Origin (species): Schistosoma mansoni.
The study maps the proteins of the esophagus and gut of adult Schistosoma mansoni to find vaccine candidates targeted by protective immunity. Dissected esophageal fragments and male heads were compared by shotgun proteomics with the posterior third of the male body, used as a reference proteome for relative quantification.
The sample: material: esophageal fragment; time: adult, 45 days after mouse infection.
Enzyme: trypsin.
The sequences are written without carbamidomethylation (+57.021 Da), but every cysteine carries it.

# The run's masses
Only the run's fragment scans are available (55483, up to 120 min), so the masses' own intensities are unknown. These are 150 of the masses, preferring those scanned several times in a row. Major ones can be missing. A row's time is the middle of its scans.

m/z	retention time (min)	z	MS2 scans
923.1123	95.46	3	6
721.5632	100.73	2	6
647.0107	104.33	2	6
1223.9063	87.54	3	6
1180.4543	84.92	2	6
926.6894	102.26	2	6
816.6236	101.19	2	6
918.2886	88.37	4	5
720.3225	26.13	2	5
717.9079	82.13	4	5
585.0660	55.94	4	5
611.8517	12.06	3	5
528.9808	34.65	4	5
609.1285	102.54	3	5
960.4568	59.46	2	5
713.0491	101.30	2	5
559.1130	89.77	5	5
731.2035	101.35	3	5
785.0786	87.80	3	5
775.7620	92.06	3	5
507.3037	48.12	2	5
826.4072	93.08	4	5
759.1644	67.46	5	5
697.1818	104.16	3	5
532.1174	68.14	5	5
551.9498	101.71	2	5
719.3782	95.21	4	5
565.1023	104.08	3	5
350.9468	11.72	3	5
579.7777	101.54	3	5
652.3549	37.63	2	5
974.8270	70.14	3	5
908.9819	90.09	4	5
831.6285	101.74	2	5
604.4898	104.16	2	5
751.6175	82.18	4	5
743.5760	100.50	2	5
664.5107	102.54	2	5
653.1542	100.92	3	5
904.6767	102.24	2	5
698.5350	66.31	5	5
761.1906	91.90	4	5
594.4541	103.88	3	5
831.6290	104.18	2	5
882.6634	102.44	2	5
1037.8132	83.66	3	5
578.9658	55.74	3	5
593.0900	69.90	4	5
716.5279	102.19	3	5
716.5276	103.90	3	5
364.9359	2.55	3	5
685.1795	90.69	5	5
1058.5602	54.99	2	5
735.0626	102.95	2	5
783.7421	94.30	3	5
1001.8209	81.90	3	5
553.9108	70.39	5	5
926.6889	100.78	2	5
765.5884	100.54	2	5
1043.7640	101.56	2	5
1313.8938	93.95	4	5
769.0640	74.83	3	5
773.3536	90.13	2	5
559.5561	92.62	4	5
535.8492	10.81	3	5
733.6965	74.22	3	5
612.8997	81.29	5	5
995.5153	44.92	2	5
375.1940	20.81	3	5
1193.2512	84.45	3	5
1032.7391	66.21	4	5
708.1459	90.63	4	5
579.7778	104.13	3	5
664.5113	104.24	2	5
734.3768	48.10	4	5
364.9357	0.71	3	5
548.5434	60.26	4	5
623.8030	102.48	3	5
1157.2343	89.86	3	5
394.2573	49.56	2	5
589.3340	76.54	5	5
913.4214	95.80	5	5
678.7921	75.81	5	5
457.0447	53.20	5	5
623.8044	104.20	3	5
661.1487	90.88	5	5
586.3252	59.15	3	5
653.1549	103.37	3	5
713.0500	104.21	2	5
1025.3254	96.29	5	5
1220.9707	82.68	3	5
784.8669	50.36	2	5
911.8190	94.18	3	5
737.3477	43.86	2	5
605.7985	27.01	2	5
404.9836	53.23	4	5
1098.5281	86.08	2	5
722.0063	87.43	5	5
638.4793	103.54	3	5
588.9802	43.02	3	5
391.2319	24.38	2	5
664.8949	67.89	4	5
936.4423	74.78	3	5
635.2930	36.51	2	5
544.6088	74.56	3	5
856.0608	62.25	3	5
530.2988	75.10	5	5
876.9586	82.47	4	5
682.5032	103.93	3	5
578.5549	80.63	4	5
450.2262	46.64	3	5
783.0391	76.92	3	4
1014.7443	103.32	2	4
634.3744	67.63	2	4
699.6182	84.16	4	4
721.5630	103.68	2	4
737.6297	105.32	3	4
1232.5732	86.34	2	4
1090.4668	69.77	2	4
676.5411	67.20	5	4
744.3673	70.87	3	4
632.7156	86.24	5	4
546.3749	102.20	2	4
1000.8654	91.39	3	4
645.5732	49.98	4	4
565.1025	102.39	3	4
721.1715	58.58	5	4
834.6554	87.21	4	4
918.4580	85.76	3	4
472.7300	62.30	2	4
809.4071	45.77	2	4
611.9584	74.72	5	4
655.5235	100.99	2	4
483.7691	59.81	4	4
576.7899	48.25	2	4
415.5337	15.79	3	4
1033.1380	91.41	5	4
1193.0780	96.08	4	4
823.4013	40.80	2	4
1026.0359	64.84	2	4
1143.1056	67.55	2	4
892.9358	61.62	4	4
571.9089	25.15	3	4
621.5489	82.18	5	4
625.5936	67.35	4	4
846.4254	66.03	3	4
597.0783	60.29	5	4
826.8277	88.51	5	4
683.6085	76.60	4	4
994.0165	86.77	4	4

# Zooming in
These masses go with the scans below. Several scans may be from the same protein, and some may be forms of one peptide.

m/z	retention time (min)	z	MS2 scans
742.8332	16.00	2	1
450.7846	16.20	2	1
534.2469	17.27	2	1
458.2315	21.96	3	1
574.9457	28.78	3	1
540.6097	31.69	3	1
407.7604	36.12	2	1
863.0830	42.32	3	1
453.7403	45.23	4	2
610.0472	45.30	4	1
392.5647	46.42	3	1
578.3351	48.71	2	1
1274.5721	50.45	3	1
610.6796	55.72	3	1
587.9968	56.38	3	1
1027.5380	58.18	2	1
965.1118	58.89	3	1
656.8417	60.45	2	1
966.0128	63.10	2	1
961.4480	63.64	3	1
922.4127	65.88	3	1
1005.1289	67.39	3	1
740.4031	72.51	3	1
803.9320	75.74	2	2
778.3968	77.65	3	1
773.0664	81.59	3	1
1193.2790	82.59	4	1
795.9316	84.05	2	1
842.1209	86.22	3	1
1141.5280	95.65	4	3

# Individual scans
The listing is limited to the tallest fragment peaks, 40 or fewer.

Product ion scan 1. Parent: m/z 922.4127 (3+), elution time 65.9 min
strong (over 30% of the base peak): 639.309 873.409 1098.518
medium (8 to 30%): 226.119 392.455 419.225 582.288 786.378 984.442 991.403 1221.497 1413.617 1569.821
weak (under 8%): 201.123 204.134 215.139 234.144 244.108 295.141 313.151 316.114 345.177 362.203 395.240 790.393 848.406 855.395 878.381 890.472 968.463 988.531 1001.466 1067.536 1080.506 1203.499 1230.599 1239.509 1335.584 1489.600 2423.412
Candidate peptides:
  VGWSTEDTDFTLGEEPQSFGYGGTGK 90%
Ion assignments:
204.134  y2 +GK
362.203  y4 +GT
419.225  y5 +G
582.288  y6 +Y
639.309  y7 +G
786.378  y8 +F
873.409  y9 +S
1001.466  y10 +Q
1098.518  y11 +P
1413.617  y14 +GEE
991.403  b9
1239.509  b11 +FT
345.177  y4-NH3
855.395  y9-H2O
984.442  y10-NH3
1080.506  y11-H2O
1221.497  b11-H2O
215.139  int. TL
226.119  int. PQ
244.108  int. GW
295.141  int. PQS-H2O
313.151  int. PQS
316.114  int. GEE

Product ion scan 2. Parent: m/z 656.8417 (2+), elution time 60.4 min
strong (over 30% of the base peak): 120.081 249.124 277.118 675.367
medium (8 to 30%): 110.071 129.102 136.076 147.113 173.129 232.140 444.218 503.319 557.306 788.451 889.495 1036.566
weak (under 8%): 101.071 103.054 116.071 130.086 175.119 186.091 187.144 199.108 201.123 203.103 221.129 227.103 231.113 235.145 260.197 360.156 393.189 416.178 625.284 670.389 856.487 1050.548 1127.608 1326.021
Candidate peptides:
  [Acetyl]-STPESVLLPDGR 90%
Ion assignments:
175.119  y1 +R
232.140  y2 +G
444.218  y4 +PD
557.306  y5 +L
670.389  y6 +L
856.487  y8 +SV
625.284  b6-H2O
203.103  a2

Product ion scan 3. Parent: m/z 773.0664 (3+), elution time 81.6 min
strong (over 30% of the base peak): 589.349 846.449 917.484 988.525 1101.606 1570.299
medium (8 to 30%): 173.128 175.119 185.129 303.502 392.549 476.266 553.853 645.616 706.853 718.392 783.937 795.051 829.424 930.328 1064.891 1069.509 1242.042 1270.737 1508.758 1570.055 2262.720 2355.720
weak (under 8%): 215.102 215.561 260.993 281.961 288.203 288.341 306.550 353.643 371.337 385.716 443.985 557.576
Candidate peptides:
  ALVDEAVDANAFIAAQEIGMLR 99%
Ion assignments:
175.119  y1 +R
288.203  y2 +L
476.266  y4 +GM
589.349  y5 +I
718.392  y6 +E
846.449  y7 +Q
917.484  y8 +A
988.525  y9 +A
1101.606  y10 +I
185.129  b2 +AL
1069.509  b11
829.424  y7-NH3
215.102  int. VD

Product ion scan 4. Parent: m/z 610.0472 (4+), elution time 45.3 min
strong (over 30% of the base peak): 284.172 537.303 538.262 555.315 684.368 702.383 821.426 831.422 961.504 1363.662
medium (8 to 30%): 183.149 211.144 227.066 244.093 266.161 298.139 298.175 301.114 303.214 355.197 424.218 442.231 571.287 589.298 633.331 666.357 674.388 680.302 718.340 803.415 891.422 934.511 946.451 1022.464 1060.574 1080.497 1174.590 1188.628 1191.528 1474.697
Candidate peptides:
  IPLSGSFEDQGDQELHGTLEHK 90%
Ion assignments:
284.172  y2 +HK
684.368  y6
821.426  y7 +H
934.511  y8 +L
1363.662  y12
211.144  b2 +IP
555.315  b6
702.383  b7 +F
831.422  b8 +E
946.451  b9 +D
266.161  y2-H2O
666.357  y6-H2O
803.415  y7-H2O
1174.590  y10-NH3
1474.697  y13-NH3
537.303  b6-H2O
183.149  a2
674.388  a7
244.093  int. DQ
298.175  int. PLS
301.114  int. DQG
355.197  int. PLSG
442.231  int. PLSGS
589.298  int. PLSGSF
Probable co-eluting peptide: VSELTIQVNTLTNDKR, charge 3, m/z 611.00; its peaks: y2 303.214, y5 633.331, y8 961.504, y9 1060.574, y10 1188.628

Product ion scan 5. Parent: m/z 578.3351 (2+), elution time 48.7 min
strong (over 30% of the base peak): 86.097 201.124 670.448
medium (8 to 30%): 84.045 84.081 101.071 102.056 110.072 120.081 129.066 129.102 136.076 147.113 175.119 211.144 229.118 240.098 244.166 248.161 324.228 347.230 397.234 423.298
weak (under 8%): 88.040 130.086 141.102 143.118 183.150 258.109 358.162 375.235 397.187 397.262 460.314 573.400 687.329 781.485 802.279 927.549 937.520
Candidate peptides:
  DIEQPLLVTK 99%
Ion assignments:
147.113  y1 +K
248.161  y2 +T
347.230  y3 +V
460.314  y4 +L
573.400  y5 +L
670.448  y6 +P
927.549  y8 +EQ
229.118  b2 +DI
358.162  b3 +E
129.102  y1-H2O
130.086  y1-NH3
781.485  y7-NH3
88.040  a1
201.124  a2
183.150  int. PL-CO
211.144  int. PL
240.098  int. EQ-H2O
258.109  int. EQ
324.228  int. PLL
423.298  int. PLLV
84.045  immonium E-H2O
84.081  immonium K-NH3
86.097  immonium L/I
101.071  immonium Q
102.056  immonium E

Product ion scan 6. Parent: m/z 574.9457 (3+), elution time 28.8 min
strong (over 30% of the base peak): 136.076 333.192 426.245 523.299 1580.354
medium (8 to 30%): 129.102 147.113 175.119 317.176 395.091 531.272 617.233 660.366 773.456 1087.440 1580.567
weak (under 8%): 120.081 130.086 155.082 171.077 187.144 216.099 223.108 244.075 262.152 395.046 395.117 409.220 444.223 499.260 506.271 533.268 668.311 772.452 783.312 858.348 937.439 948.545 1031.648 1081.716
Candidate peptides:
  YSDNHPSATNIPPGPR 90%
Ion assignments:
175.119  y1 +R
426.245  y4 +PGP
523.299  y5 +P
262.152  y5(2+)
617.233  b5
1087.440  b10
409.220  y4-NH3
506.271  y5-NH3
783.312  b7-H2O
223.108  a2
155.082  int. PG
216.099  int. TN
136.076  immonium Y

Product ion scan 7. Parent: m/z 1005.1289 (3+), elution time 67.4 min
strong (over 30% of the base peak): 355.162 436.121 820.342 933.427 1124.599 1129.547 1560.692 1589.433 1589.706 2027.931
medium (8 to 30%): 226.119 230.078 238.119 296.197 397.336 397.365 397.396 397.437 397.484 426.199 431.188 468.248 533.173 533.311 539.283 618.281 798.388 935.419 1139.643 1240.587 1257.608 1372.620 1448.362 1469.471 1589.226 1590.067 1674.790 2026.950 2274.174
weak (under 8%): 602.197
Candidate peptides:
  [Acetyl]-MM[Oxidation]DPSAPVVPQEISTDQPVLSDEENAR 50%
  [Acetyl]-M[Oxidation]MDPSAPVVPQEISTDQPVLSDEENAR 40%
Positional isomers that this scan does not fully resolve.
Ion assignments (first sequence):
618.281  y5
820.342  y7 +SD
933.427  y8 +L
1129.547  y10 +PV
1257.608  y11 +Q
1372.620  y12 +D
1560.692  y14 +ST
2027.931  y18
436.121  b3 +[Acetyl]-MM[Oxidation]D
533.173  b4 +P
1240.587  y11-NH3
602.197  b5-H2O
226.119  int. PQ
296.197  int. PVV
355.162  int. PQE
468.248  int. PQEI

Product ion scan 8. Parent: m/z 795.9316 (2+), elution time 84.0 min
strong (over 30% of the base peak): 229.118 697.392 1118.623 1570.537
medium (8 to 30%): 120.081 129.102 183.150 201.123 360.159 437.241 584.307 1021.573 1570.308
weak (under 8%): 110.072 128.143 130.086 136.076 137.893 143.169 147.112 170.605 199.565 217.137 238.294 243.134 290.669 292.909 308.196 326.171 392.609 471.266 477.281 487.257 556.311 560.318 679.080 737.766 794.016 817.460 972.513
Candidate peptides:
  IDMLPPIEFIFQK 90%
Ion assignments:
147.112  y1 +K
1021.573  y8
1118.623  y9 +P
229.118  b2 +ID
360.159  b3 +M
129.102  y1-H2O
130.086  y1-NH3
201.123  a2
243.134  int. IE
308.196  int. LPP
437.241  int. PPIE
487.257  int. PIEF
584.307  int. PPIEF
697.392  int. PPIEFI
120.081  immonium F

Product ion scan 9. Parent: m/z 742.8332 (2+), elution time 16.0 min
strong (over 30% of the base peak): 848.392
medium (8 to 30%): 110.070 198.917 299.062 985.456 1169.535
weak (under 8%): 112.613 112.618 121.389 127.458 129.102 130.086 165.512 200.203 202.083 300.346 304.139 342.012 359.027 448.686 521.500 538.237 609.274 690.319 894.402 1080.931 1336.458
Candidate peptides:
  NSNPSHPVTESCR 90%
Ion assignments:
848.392  y7
985.456  y8 +H
1169.535  y10 +PS
202.083  b2 +NS
110.070  immonium H

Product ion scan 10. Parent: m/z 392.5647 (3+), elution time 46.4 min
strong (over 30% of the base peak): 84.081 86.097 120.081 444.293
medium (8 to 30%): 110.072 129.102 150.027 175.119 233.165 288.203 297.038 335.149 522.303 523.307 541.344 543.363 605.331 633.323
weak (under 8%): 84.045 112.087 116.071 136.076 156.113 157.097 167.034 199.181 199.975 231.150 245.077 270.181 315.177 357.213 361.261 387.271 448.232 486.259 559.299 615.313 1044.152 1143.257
Candidate peptides:
  KLDEFVGVIR 99%
Ion assignments:
175.119  y1 +R
288.203  y2 +I
387.271  y3 +V
444.293  y4 +G
543.363  y5 +V
357.213  b3 +KLD
486.259  b4 +E
633.323  b5 +F
615.313  b5-H2O
605.331  a5
129.102  int. VG-CO
157.097  int. VG
245.077  int. DE
270.181  int. GVI
84.045  immonium E-H2O
84.081  immonium K-NH3
86.097  immonium L/I
112.087  immonium R-NH3
120.081  immonium F

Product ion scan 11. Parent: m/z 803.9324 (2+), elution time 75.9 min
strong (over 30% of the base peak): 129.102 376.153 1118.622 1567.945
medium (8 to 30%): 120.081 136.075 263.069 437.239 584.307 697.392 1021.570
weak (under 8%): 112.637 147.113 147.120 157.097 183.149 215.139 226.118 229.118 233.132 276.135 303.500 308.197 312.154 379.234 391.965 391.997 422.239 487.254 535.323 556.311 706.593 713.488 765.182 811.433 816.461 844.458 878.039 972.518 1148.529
Against scan 8, this peptide measures about 16.00 Da heavier. Recurring here: scan 8's b2, y1, y8 and y9. Shifted by that mass: that scan's b3 to 376.153.
Candidate peptides:
  IDM[Oxidation]LPPIEFIFQK 99%
Ion assignments:
147.113  y1 +K
422.239  y3 +FQ
535.323  y4 +I
811.433  y6 +EF
1021.570  y8 +PI
1118.622  y9 +P
229.118  b2 +ID
376.153  b3 +M[Oxidation]
129.102  y1-H2O
312.154  b3-CH4SO
263.069  int. DM[Oxidation]
276.135  int. FQ
308.197  int. LPP
437.239  int. PPIE
487.254  int. PIEF
584.307  int. PPIEF
697.392  int. PPIEFI
120.081  immonium F

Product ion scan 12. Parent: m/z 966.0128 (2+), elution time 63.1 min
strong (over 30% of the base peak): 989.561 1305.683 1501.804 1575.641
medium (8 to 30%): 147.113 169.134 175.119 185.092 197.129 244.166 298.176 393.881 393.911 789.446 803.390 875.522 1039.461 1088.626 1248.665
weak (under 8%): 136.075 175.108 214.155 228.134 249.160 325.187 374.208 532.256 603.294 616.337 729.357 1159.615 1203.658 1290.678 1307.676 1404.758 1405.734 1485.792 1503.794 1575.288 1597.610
Candidate peptides:
  TTLNPVGCVSLTTLEVAR 90%
Ion assignments:
175.119  y1 +R
789.446  y7
989.561  y9 +SL
1088.626  y10 +V
1248.665  y11 +C
1305.683  y12 +G
1404.758  y13 +V
1501.804  y14 +P
185.092  b2-H2O
298.176  b3-H2O
175.108  a2
169.134  int. PV-CO
197.129  int. PV
228.134  int. LN
325.187  int. LNP

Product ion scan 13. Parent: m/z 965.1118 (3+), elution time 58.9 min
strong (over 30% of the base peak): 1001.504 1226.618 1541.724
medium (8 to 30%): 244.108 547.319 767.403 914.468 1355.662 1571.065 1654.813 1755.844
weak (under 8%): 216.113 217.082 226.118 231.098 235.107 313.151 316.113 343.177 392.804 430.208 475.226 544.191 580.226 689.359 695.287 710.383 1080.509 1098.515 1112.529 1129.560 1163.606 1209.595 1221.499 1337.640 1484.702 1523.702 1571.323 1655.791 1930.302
Relative to scan 1, this peptide measures about 128.10 Da heavier. Shifted by that mass: that scan's y5 to 547.319 (y6 here), y6 to 710.383 (y7 here), y7 to 767.403 (y8 here), y8 to 914.468 (y9 here), y9 to 1001.504 (y10 here).
Candidate peptides:
  VGWSTEDTDFTLGEEPQSFGYGGTGKK 99%
Ion assignments:
547.319  y6
710.383  y7 +Y
767.403  y8 +G
914.468  y9 +F
1001.504  y10 +S
1129.560  y11 +Q
1226.618  y12 +P
1355.662  y13 +E
1484.702  y14 +E
1541.724  y15 +G
1654.813  y16 +L
1755.844  y17 +T
343.177  b3 +VGW
430.208  b4 +S
1112.529  y11-NH3
1209.595  y12-NH3
1337.640  y13-H2O
1523.702  y15-H2O
1221.499  b11-H2O
216.113  int. GW-CO
217.082  int. DT
226.118  int. PQ
231.098  int. TE
235.107  int. SF
244.108  int. GW
313.151  int. PQS
316.113  int. GEE

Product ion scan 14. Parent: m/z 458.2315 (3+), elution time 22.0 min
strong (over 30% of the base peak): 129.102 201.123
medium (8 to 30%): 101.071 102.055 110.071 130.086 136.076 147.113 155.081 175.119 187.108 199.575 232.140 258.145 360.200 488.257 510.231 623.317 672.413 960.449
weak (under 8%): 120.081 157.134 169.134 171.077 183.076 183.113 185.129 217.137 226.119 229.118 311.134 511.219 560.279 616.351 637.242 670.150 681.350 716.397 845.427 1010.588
Candidate peptides:
  DIIADDNKQQGR 99%
Ion assignments:
175.119  y1 +R
232.140  y2 +G
360.200  y3 +Q
488.257  y4 +Q
616.351  y5 +K
845.427  y7 +DN
960.449  y8 +D
229.118  b2 +DI
201.123  a2
101.071  immonium Q

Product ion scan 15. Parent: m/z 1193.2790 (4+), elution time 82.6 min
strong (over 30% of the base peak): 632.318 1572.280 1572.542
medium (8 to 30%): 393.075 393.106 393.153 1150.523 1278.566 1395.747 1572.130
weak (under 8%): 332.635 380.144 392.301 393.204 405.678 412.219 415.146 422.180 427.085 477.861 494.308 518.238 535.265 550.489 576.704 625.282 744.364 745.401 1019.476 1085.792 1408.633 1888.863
Candidate peptides:
  NVEFACNFGQENQSPWFSPNIPSDDPLSWQQMNCLPLSCR 60%
  other 40%
Ion assignments:
422.180  y3 +SCR
535.265  y4 +L
632.318  y5 +P
745.401  y6 +L
1019.476  y8 +NC
1150.523  y9 +M
1278.566  y10 +Q
518.238  y4-NH3
412.219  int. SPNI
415.146  int. PSDD
625.282  int. PSDDPL

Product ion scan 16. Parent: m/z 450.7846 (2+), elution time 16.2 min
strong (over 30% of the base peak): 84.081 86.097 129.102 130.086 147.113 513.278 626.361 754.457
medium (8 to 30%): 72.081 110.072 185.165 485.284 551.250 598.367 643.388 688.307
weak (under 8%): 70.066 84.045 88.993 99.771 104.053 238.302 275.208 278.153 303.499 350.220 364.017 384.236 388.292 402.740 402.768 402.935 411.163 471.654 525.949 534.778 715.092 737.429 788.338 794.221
Candidate peptides:
  RLNEIKK 60%
  other 40%
Ion assignments:
147.113  y1 +K
275.208  y2 +K
388.292  y3 +I
384.236  b3 +RLN
513.278  b4 +E
626.361  b5 +I
754.457  b6 +K
129.102  y1-H2O
130.086  y1-NH3
737.429  b6-NH3
485.284  a4
598.367  a5
84.045  immonium E-H2O
84.081  immonium K-NH3
86.097  immonium L/I

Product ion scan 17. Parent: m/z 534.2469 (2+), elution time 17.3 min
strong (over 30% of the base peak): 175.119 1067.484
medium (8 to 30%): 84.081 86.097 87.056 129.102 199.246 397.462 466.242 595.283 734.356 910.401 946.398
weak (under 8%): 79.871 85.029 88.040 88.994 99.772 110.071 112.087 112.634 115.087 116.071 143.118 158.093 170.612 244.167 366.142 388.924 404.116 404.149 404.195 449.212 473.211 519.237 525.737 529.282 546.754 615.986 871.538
Candidate peptides:
  NSDRESFGR 90%
Ion assignments:
175.119  y1 +R
466.242  y4 +SFG
595.283  y5 +E
473.211  b4
158.093  y1-NH3
449.212  y4-NH3
734.356  y6-NH3
87.056  a1
525.737  parent-NH3(2+)
1067.484  parent
88.040  immonium D
112.087  immonium R-NH3

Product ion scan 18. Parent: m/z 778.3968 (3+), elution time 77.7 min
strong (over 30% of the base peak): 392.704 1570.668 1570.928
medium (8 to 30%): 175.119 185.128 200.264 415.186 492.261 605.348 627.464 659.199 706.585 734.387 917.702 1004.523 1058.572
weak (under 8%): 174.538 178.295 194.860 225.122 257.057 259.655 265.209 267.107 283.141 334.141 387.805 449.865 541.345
Compared with scan 3, the neutral mass is about 15.99 Da heavier. Recurring here: scan 3's b2 and y1. Moved by the same mass: that scan's y4 to 492.261, y5 to 605.348, y6 to 734.387, y9 to 1004.523.
Candidate peptides:
  ALVDEAVDANAFIAAQEIGM[Oxidation]LR 90%
Ion assignments:
175.119  y1 +R
492.261  y4 +GM[Oxidation]L
605.348  y5 +I
734.387  y6 +E
1004.523  y9 +AAQ
185.128  b2 +AL
541.345  y5-CH4SO
415.186  int. VDEA

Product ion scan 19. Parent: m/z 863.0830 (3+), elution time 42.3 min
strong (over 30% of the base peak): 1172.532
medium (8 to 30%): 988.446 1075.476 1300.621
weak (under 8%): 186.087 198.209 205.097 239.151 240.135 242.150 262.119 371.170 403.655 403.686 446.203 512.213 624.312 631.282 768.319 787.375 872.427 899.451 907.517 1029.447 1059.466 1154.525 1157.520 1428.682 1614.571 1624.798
Candidate peptides:
  FGGPGPYNANALQKPSGGSYSAYQR 90%
Ion assignments:
624.312  y5
787.375  y6 +Y
988.446  y9 +GGS
1075.476  y10 +S
1172.532  y11 +P
1300.621  y12 +K
1428.682  y13 +Q
899.451  y17(2+)
205.097  b2 +FG
262.119  b3 +G
1154.525  y11-H2O
1029.447  b11-NH3
186.087  int. NA
242.150  int. LQ
371.170  int. NANA
446.203  int. PYNA
631.282  int. PYNANA

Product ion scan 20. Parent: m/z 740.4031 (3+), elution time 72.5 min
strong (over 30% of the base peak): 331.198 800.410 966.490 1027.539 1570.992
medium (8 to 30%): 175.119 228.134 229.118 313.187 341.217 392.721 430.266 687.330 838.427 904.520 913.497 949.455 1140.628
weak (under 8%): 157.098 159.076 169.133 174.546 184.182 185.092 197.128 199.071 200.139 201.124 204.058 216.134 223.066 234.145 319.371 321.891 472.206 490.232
Candidate peptides:
  SKNDLEILNLIQSAYSVPSK 99%
Ion assignments:
234.145  y2 +SK
331.198  y3 +P
430.266  y4 +V
838.427  y8
966.490  y9 +Q
216.134  b2 +SK
687.330  b6
800.410  b7 +I
913.497  b8 +L
1027.539  b9 +N
1140.628  b10 +L
313.187  y3-H2O
157.098  y3-H2O(2+)
949.455  y9-NH3
159.076  int. SA
169.133  int. VP-CO
185.092  int. PS
197.128  int. VP
200.139  int. LN-CO
201.124  int. DL-CO
228.134  int. LN
229.118  int. DL
341.217  int. ILN
472.206  int. NDLE

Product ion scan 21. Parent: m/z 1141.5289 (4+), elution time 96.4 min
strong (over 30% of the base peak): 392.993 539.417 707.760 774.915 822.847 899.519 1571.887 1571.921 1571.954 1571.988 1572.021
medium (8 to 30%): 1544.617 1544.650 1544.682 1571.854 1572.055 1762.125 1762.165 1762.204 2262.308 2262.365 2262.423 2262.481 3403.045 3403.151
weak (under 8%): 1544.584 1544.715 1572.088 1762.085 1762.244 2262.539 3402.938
Candidate peptides: no peptide assigned

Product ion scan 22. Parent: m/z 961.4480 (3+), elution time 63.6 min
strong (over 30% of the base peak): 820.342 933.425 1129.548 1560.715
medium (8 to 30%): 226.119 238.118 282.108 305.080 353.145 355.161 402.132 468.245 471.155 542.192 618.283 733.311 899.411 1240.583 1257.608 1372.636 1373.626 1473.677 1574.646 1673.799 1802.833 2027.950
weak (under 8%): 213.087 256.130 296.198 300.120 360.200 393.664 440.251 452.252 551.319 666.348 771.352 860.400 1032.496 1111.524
Candidate peptides:
  [Acetyl]-M[Oxidation]DPSAPVVPQEISTDQPVLSDEENAR 99%
Ion assignments:
360.200  y3 +NAR
618.283  y5 +EE
733.311  y6 +D
820.342  y7 +S
933.425  y8 +L
1032.496  y9 +V
1129.548  y10 +P
1257.608  y11 +Q
1372.636  y12 +D
1473.677  y13 +T
1560.715  y14 +S
1673.799  y15 +I
1802.833  y16 +E
2027.950  y18 +PQ
305.080  b2 +[Acetyl]-M[Oxidation]D
402.132  b3 +P
1240.583  y11-NH3
471.155  b4-H2O
542.192  b5-H2O
213.087  int. DP
226.119  int. PQ
238.118  int. PSA-H2O
256.130  int. PSA
282.108  int. DPS-H2O
296.198  int. PVV
300.120  int. DPS
355.161  int. PQE
452.252  int. PSAPV
468.245  int. PQEI
551.319  int. PSAPVV

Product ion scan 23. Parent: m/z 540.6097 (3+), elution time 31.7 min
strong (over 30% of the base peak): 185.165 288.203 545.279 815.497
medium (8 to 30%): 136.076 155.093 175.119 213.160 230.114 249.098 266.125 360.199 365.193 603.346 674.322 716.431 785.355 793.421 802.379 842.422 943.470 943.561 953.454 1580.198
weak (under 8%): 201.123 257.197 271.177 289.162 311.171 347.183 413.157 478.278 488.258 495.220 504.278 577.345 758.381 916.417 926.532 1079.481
Candidate peptides:
  VLVTQYNQEGQANR 99%
Ion assignments:
175.119  y1 +R
289.162  y2 +N
360.199  y3 +A
488.258  y4 +Q
545.279  y5 +G
674.322  y6 +E
802.379  y7 +Q
916.417  y8 +N
1079.481  y9 +Y
213.160  b2 +VL
785.355  y7-NH3
185.165  a2
136.076  immonium Y

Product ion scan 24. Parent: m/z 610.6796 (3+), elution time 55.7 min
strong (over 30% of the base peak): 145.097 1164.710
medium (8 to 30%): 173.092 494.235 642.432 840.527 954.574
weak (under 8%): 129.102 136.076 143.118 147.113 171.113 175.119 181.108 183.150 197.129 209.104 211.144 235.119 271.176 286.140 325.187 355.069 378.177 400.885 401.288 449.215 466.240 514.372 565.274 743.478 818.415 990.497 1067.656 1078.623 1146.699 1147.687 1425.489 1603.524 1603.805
Candidate peptides:
  TADGIAHPLNPTQLILR 99%
Ion assignments:
175.119  y1 +R
401.288  y3 +IL
514.372  y4 +L
642.432  y5 +Q
743.478  y6 +T
840.527  y7 +P
954.574  y8 +N
1067.656  y9 +L
1164.710  y10 +P
173.092  b2 +TA
990.497  b10
271.176  y2-NH3
1146.699  y10-H2O
1147.687  y10-NH3
145.097  a2
143.118  int. GI-CO
171.113  int. GI
181.108  int. AH-CO
183.150  int. PL-CO
209.104  int. AH
211.144  int. PL
235.119  int. HP
286.140  int. DGI
325.187  int. PLN

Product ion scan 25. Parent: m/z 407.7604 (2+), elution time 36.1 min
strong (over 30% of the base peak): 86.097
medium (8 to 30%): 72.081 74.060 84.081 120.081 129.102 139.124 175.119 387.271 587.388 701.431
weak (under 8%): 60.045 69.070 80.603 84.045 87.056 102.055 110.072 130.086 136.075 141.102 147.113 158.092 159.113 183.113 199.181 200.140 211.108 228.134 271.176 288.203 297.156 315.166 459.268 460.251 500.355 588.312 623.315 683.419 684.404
Candidate peptides:
  INSLVIR 85%
  INSIVLR 15%
The sequence fits with Ile and with Leu.
Ion assignments (first sequence):
175.119  y1 +R
288.203  y2 +I
387.271  y3 +V
500.355  y4 +L
587.388  y5 +S
701.431  y6 +N
228.134  b2 +IN
315.166  b3 +S
158.092  y1-NH3
271.176  y2-NH3
683.419  y6-H2O
684.404  y6-NH3
211.108  b2-NH3
297.156  b3-H2O
200.140  a2
60.045  immonium S
72.081  immonium V
86.097  immonium L/I
87.056  immonium N

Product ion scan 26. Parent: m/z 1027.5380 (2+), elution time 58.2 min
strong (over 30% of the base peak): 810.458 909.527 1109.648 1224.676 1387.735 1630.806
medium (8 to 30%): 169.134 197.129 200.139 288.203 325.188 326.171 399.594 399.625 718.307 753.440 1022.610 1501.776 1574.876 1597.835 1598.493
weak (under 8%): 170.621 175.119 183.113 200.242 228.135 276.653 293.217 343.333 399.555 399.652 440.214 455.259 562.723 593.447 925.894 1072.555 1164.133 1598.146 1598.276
Candidate peptides:
  NLPVENYDSLVGGATHVLR 99%
Ion assignments:
175.119  y1 +R
288.203  y2 +L
753.440  y7
810.458  y8 +G
909.527  y9 +V
1022.610  y10 +L
1109.648  y11 +S
1224.676  y12 +D
1387.735  y13 +Y
1501.776  y14 +N
1630.806  y15 +E
228.135  b2 +NL
325.188  b3 +P
200.139  a2
169.134  int. PV-CO
197.129  int. PV
326.171  int. PVE
440.214  int. PVEN
718.307  int. PVENYD

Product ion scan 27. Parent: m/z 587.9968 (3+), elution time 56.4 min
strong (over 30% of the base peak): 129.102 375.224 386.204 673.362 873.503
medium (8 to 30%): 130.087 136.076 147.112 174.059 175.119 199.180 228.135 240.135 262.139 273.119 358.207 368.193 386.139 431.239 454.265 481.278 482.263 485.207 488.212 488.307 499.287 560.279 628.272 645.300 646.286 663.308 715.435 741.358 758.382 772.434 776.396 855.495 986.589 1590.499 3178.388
Candidate peptides:
  EKQYNILGTNLILDK 99%
Ion assignments:
147.112  y1 +K
262.139  y2 +D
375.224  y3 +L
488.307  y4 +I
715.435  y6 +NL
873.503  y8 +GT
986.589  y9 +L
386.204  b3 +EKQ
663.308  b5 +YN
776.396  b6 +I
129.102  y1-H2O
130.087  y1-NH3
855.495  y8-H2O
240.135  b2-H2O
368.193  b3-H2O
645.300  b5-H2O
646.286  b5-NH3
758.382  b6-H2O
358.207  a3
228.135  int. NI
273.119  int. GTN
136.076  immonium Y

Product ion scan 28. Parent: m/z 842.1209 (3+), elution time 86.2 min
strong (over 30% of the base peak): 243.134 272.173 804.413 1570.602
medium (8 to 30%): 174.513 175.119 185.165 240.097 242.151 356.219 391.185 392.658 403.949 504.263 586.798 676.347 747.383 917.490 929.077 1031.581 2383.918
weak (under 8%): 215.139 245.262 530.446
Candidate peptides:
  LELVANEIEQNLQLLGATAIEDK 90%
Ion assignments:
391.185  y3 +EDK
504.263  y4 +I
676.347  y6 +TA
747.383  y7 +A
804.413  y8 +G
917.490  y9 +L
243.134  b2 +LE
356.219  b3 +L
215.139  a2
242.151  int. LQ

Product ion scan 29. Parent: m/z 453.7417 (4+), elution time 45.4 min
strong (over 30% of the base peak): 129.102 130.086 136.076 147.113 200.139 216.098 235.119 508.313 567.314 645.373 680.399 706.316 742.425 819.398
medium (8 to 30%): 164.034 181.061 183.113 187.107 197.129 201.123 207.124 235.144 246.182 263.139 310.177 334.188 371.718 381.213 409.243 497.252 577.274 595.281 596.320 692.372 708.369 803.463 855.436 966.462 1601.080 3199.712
Candidate peptides:
  SQLGEHSALFPHVYVK 90%
Ion assignments:
147.113  y1 +K
246.182  y2 +V
409.243  y3 +Y
508.313  y4 +V
645.373  y5 +H
742.425  y6 +P
371.718  y6(2+)
216.098  b2 +SQ
129.102  y1-H2O
130.086  y1-NH3
334.188  int. PHV
497.252  int. PHVY
596.320  int. PHVYV
136.076  immonium Y

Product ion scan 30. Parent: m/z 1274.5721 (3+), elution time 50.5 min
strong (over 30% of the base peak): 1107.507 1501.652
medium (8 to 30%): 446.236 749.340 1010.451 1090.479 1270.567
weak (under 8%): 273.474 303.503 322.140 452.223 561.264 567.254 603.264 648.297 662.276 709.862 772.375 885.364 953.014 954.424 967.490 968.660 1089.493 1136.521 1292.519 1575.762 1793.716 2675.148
Candidate peptides:
  FDTKPETNTTSQTSAYNSYALGSSYPGGFTSN[Deamidated]GNQK 60%
  other 40%
Ion assignments:
446.236  y4
561.264  y5 +N[Deamidated]
648.297  y6 +S
749.340  y7 +T
1010.451  y10 +GGF
1107.507  y11 +P
1270.567  y12 +Y
1501.652  y15 +GSS
1089.493  y11-H2O
1090.479  y11-NH3
603.264  b11-NH3(2+)
322.140  int. SAY

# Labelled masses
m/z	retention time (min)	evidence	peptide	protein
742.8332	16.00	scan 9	NSNPSHPVTESCR	Phospholipid-transporting ATPase (A0A5K4EK18)
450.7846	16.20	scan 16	RLNEIKK (uncertain)	Putative tumor protein d52 (A0A3Q0KH19), if the peptide is right
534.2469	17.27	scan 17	NSDRESFGR	Uncharacterized protein (A0A5K4FCX7)
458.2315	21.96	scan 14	DIIADDNKQQGR	RRM domain-containing protein (G4VKF3)
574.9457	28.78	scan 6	YSDNHPSATNIPPGPR	Uncharacterized protein (A0A5K4FCX7)
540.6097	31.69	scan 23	VLVTQYNQEGQANR	Uncharacterized protein (A0A5K4FCX7)
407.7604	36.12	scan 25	INSLVIR	Peptidase A1 domain-containing protein (A0A5K4FAW6)
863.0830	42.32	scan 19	FGGPGPYNANALQKPSGGSYSAYQR	Uncharacterized protein (A0A5K4FCX7)
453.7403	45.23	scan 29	SQLGEHSALFPHVYVK	Uncharacterized protein (A0A5K4FCX7)
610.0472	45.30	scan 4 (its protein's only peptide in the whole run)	IPLSGSFEDQGDQELHGTLEHK	Protein YIPF (A0A5K4EZY3) (rests on one peptide)
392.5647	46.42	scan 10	KLDEFVGVIR	Phospholipid-transporting ATPase (A0A5K4EK18)
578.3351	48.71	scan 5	DIEQPLLVTK	RRM domain-containing protein (G4VKF3)
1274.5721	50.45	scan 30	FDTKPETNTTSQTSAYNSYALGSSYPGGFTSN[Deamidated]GNQK (uncertain)	Uncharacterized protein (A0A5K4FCX7), if the peptide is right
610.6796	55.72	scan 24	TADGIAHPLNPTQLILR	Phospholipid-transporting ATPase (A0A5K4EK18)
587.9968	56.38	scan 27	EKQYNILGTNLILDK	Uncharacterized protein (A0A5K4FCX7)
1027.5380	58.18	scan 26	NLPVENYDSLVGGATHVLR	Uncharacterized protein (A0A5K4FCX7)
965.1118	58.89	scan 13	VGWSTEDTDFTLGEEPQSFGYGGTGKK	Uncharacterized protein (A0A5K4FCX7)
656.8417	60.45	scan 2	[Acetyl]-STPESVLLPDGR	RRM domain-containing protein (G4VKF3)
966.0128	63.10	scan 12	TTLNPVGCVSLTTLEVAR	Putative fbxl20 (A0A3Q0KJI4)
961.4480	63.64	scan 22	[Acetyl]-M[Oxidation]DPSAPVVPQEISTDQPVLSDEENAR	Putative tumor protein d52 (A0A3Q0KH19)
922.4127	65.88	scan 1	VGWSTEDTDFTLGEEPQSFGYGGTGK	Uncharacterized protein (A0A5K4FCX7)
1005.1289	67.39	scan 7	[Acetyl]-MM[Oxidation]DPSAPVVPQEISTDQPVLSDEENAR (site uncertain)	Putative tumor protein d52 (A0A3Q0KH19)
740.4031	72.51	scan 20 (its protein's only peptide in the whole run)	SKNDLEILNLIQSAYSVPSK	Putative ankyrin repeat domain (A0A3Q0KLM3) (rests on one peptide)
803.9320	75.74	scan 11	IDM[Oxidation]LPPIEFIFQK	Peptidase A1 domain-containing protein (A0A5K4FAW6)
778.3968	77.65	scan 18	ALVDEAVDANAFIAAQEIGM[Oxidation]LR	Vinculin (A0A5K4F2D8)
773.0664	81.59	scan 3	ALVDEAVDANAFIAAQEIGMLR	Vinculin (A0A5K4F2D8)
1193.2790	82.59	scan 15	NVEFACNFGQENQSPWFSPNIPSDDPLSWQQMNCLPLSCR (uncertain)	Uncharacterized protein (A0A5K4FCX7), if the peptide is right
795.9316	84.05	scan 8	IDMLPPIEFIFQK	Peptidase A1 domain-containing protein (A0A5K4FAW6)
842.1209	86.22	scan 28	LELVANEIEQNLQLLGATAIEDK	Phospholipid-transporting ATPase (A0A5K4EK18)
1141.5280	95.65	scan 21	unlabelled	-

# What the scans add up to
- Scans 1, 6, 13, 17, 19, 23, 26, 27 and 29: 9 peptides of Uncharacterized protein (A0A5K4FCX7). These scans cover residues 222-267, 317-332, 411-425, 558-571, 651-659, 891-915 and 1030-1045 of its 1369 residues. Scans 15 and 30 may belong here too.
- Scans 2, 5 and 14: 3 peptides of RRM domain-containing protein (G4VKF3). These scans cover residues 2-13, 600-609 and 785-796 of its 954 residues.
- Scans 7 and 22: 2 peptides of Putative tumor protein d52 (A0A3Q0KH19). These scans cover residues 1-27 of its 187 residues. Scan 16 may belong here too.
- Scans 8, 11 and 25: 2 peptides of Peptidase A1 domain-containing protein (A0A5K4FAW6). These scans cover residues 40-46 and 201-213 of its 244 residues.
- Scans 9, 10, 24 and 28: 4 peptides of Phospholipid-transporting ATPase (A0A5K4EK18). These scans cover residues 20-32, 222-248 and 689-711 of its 1233 residues.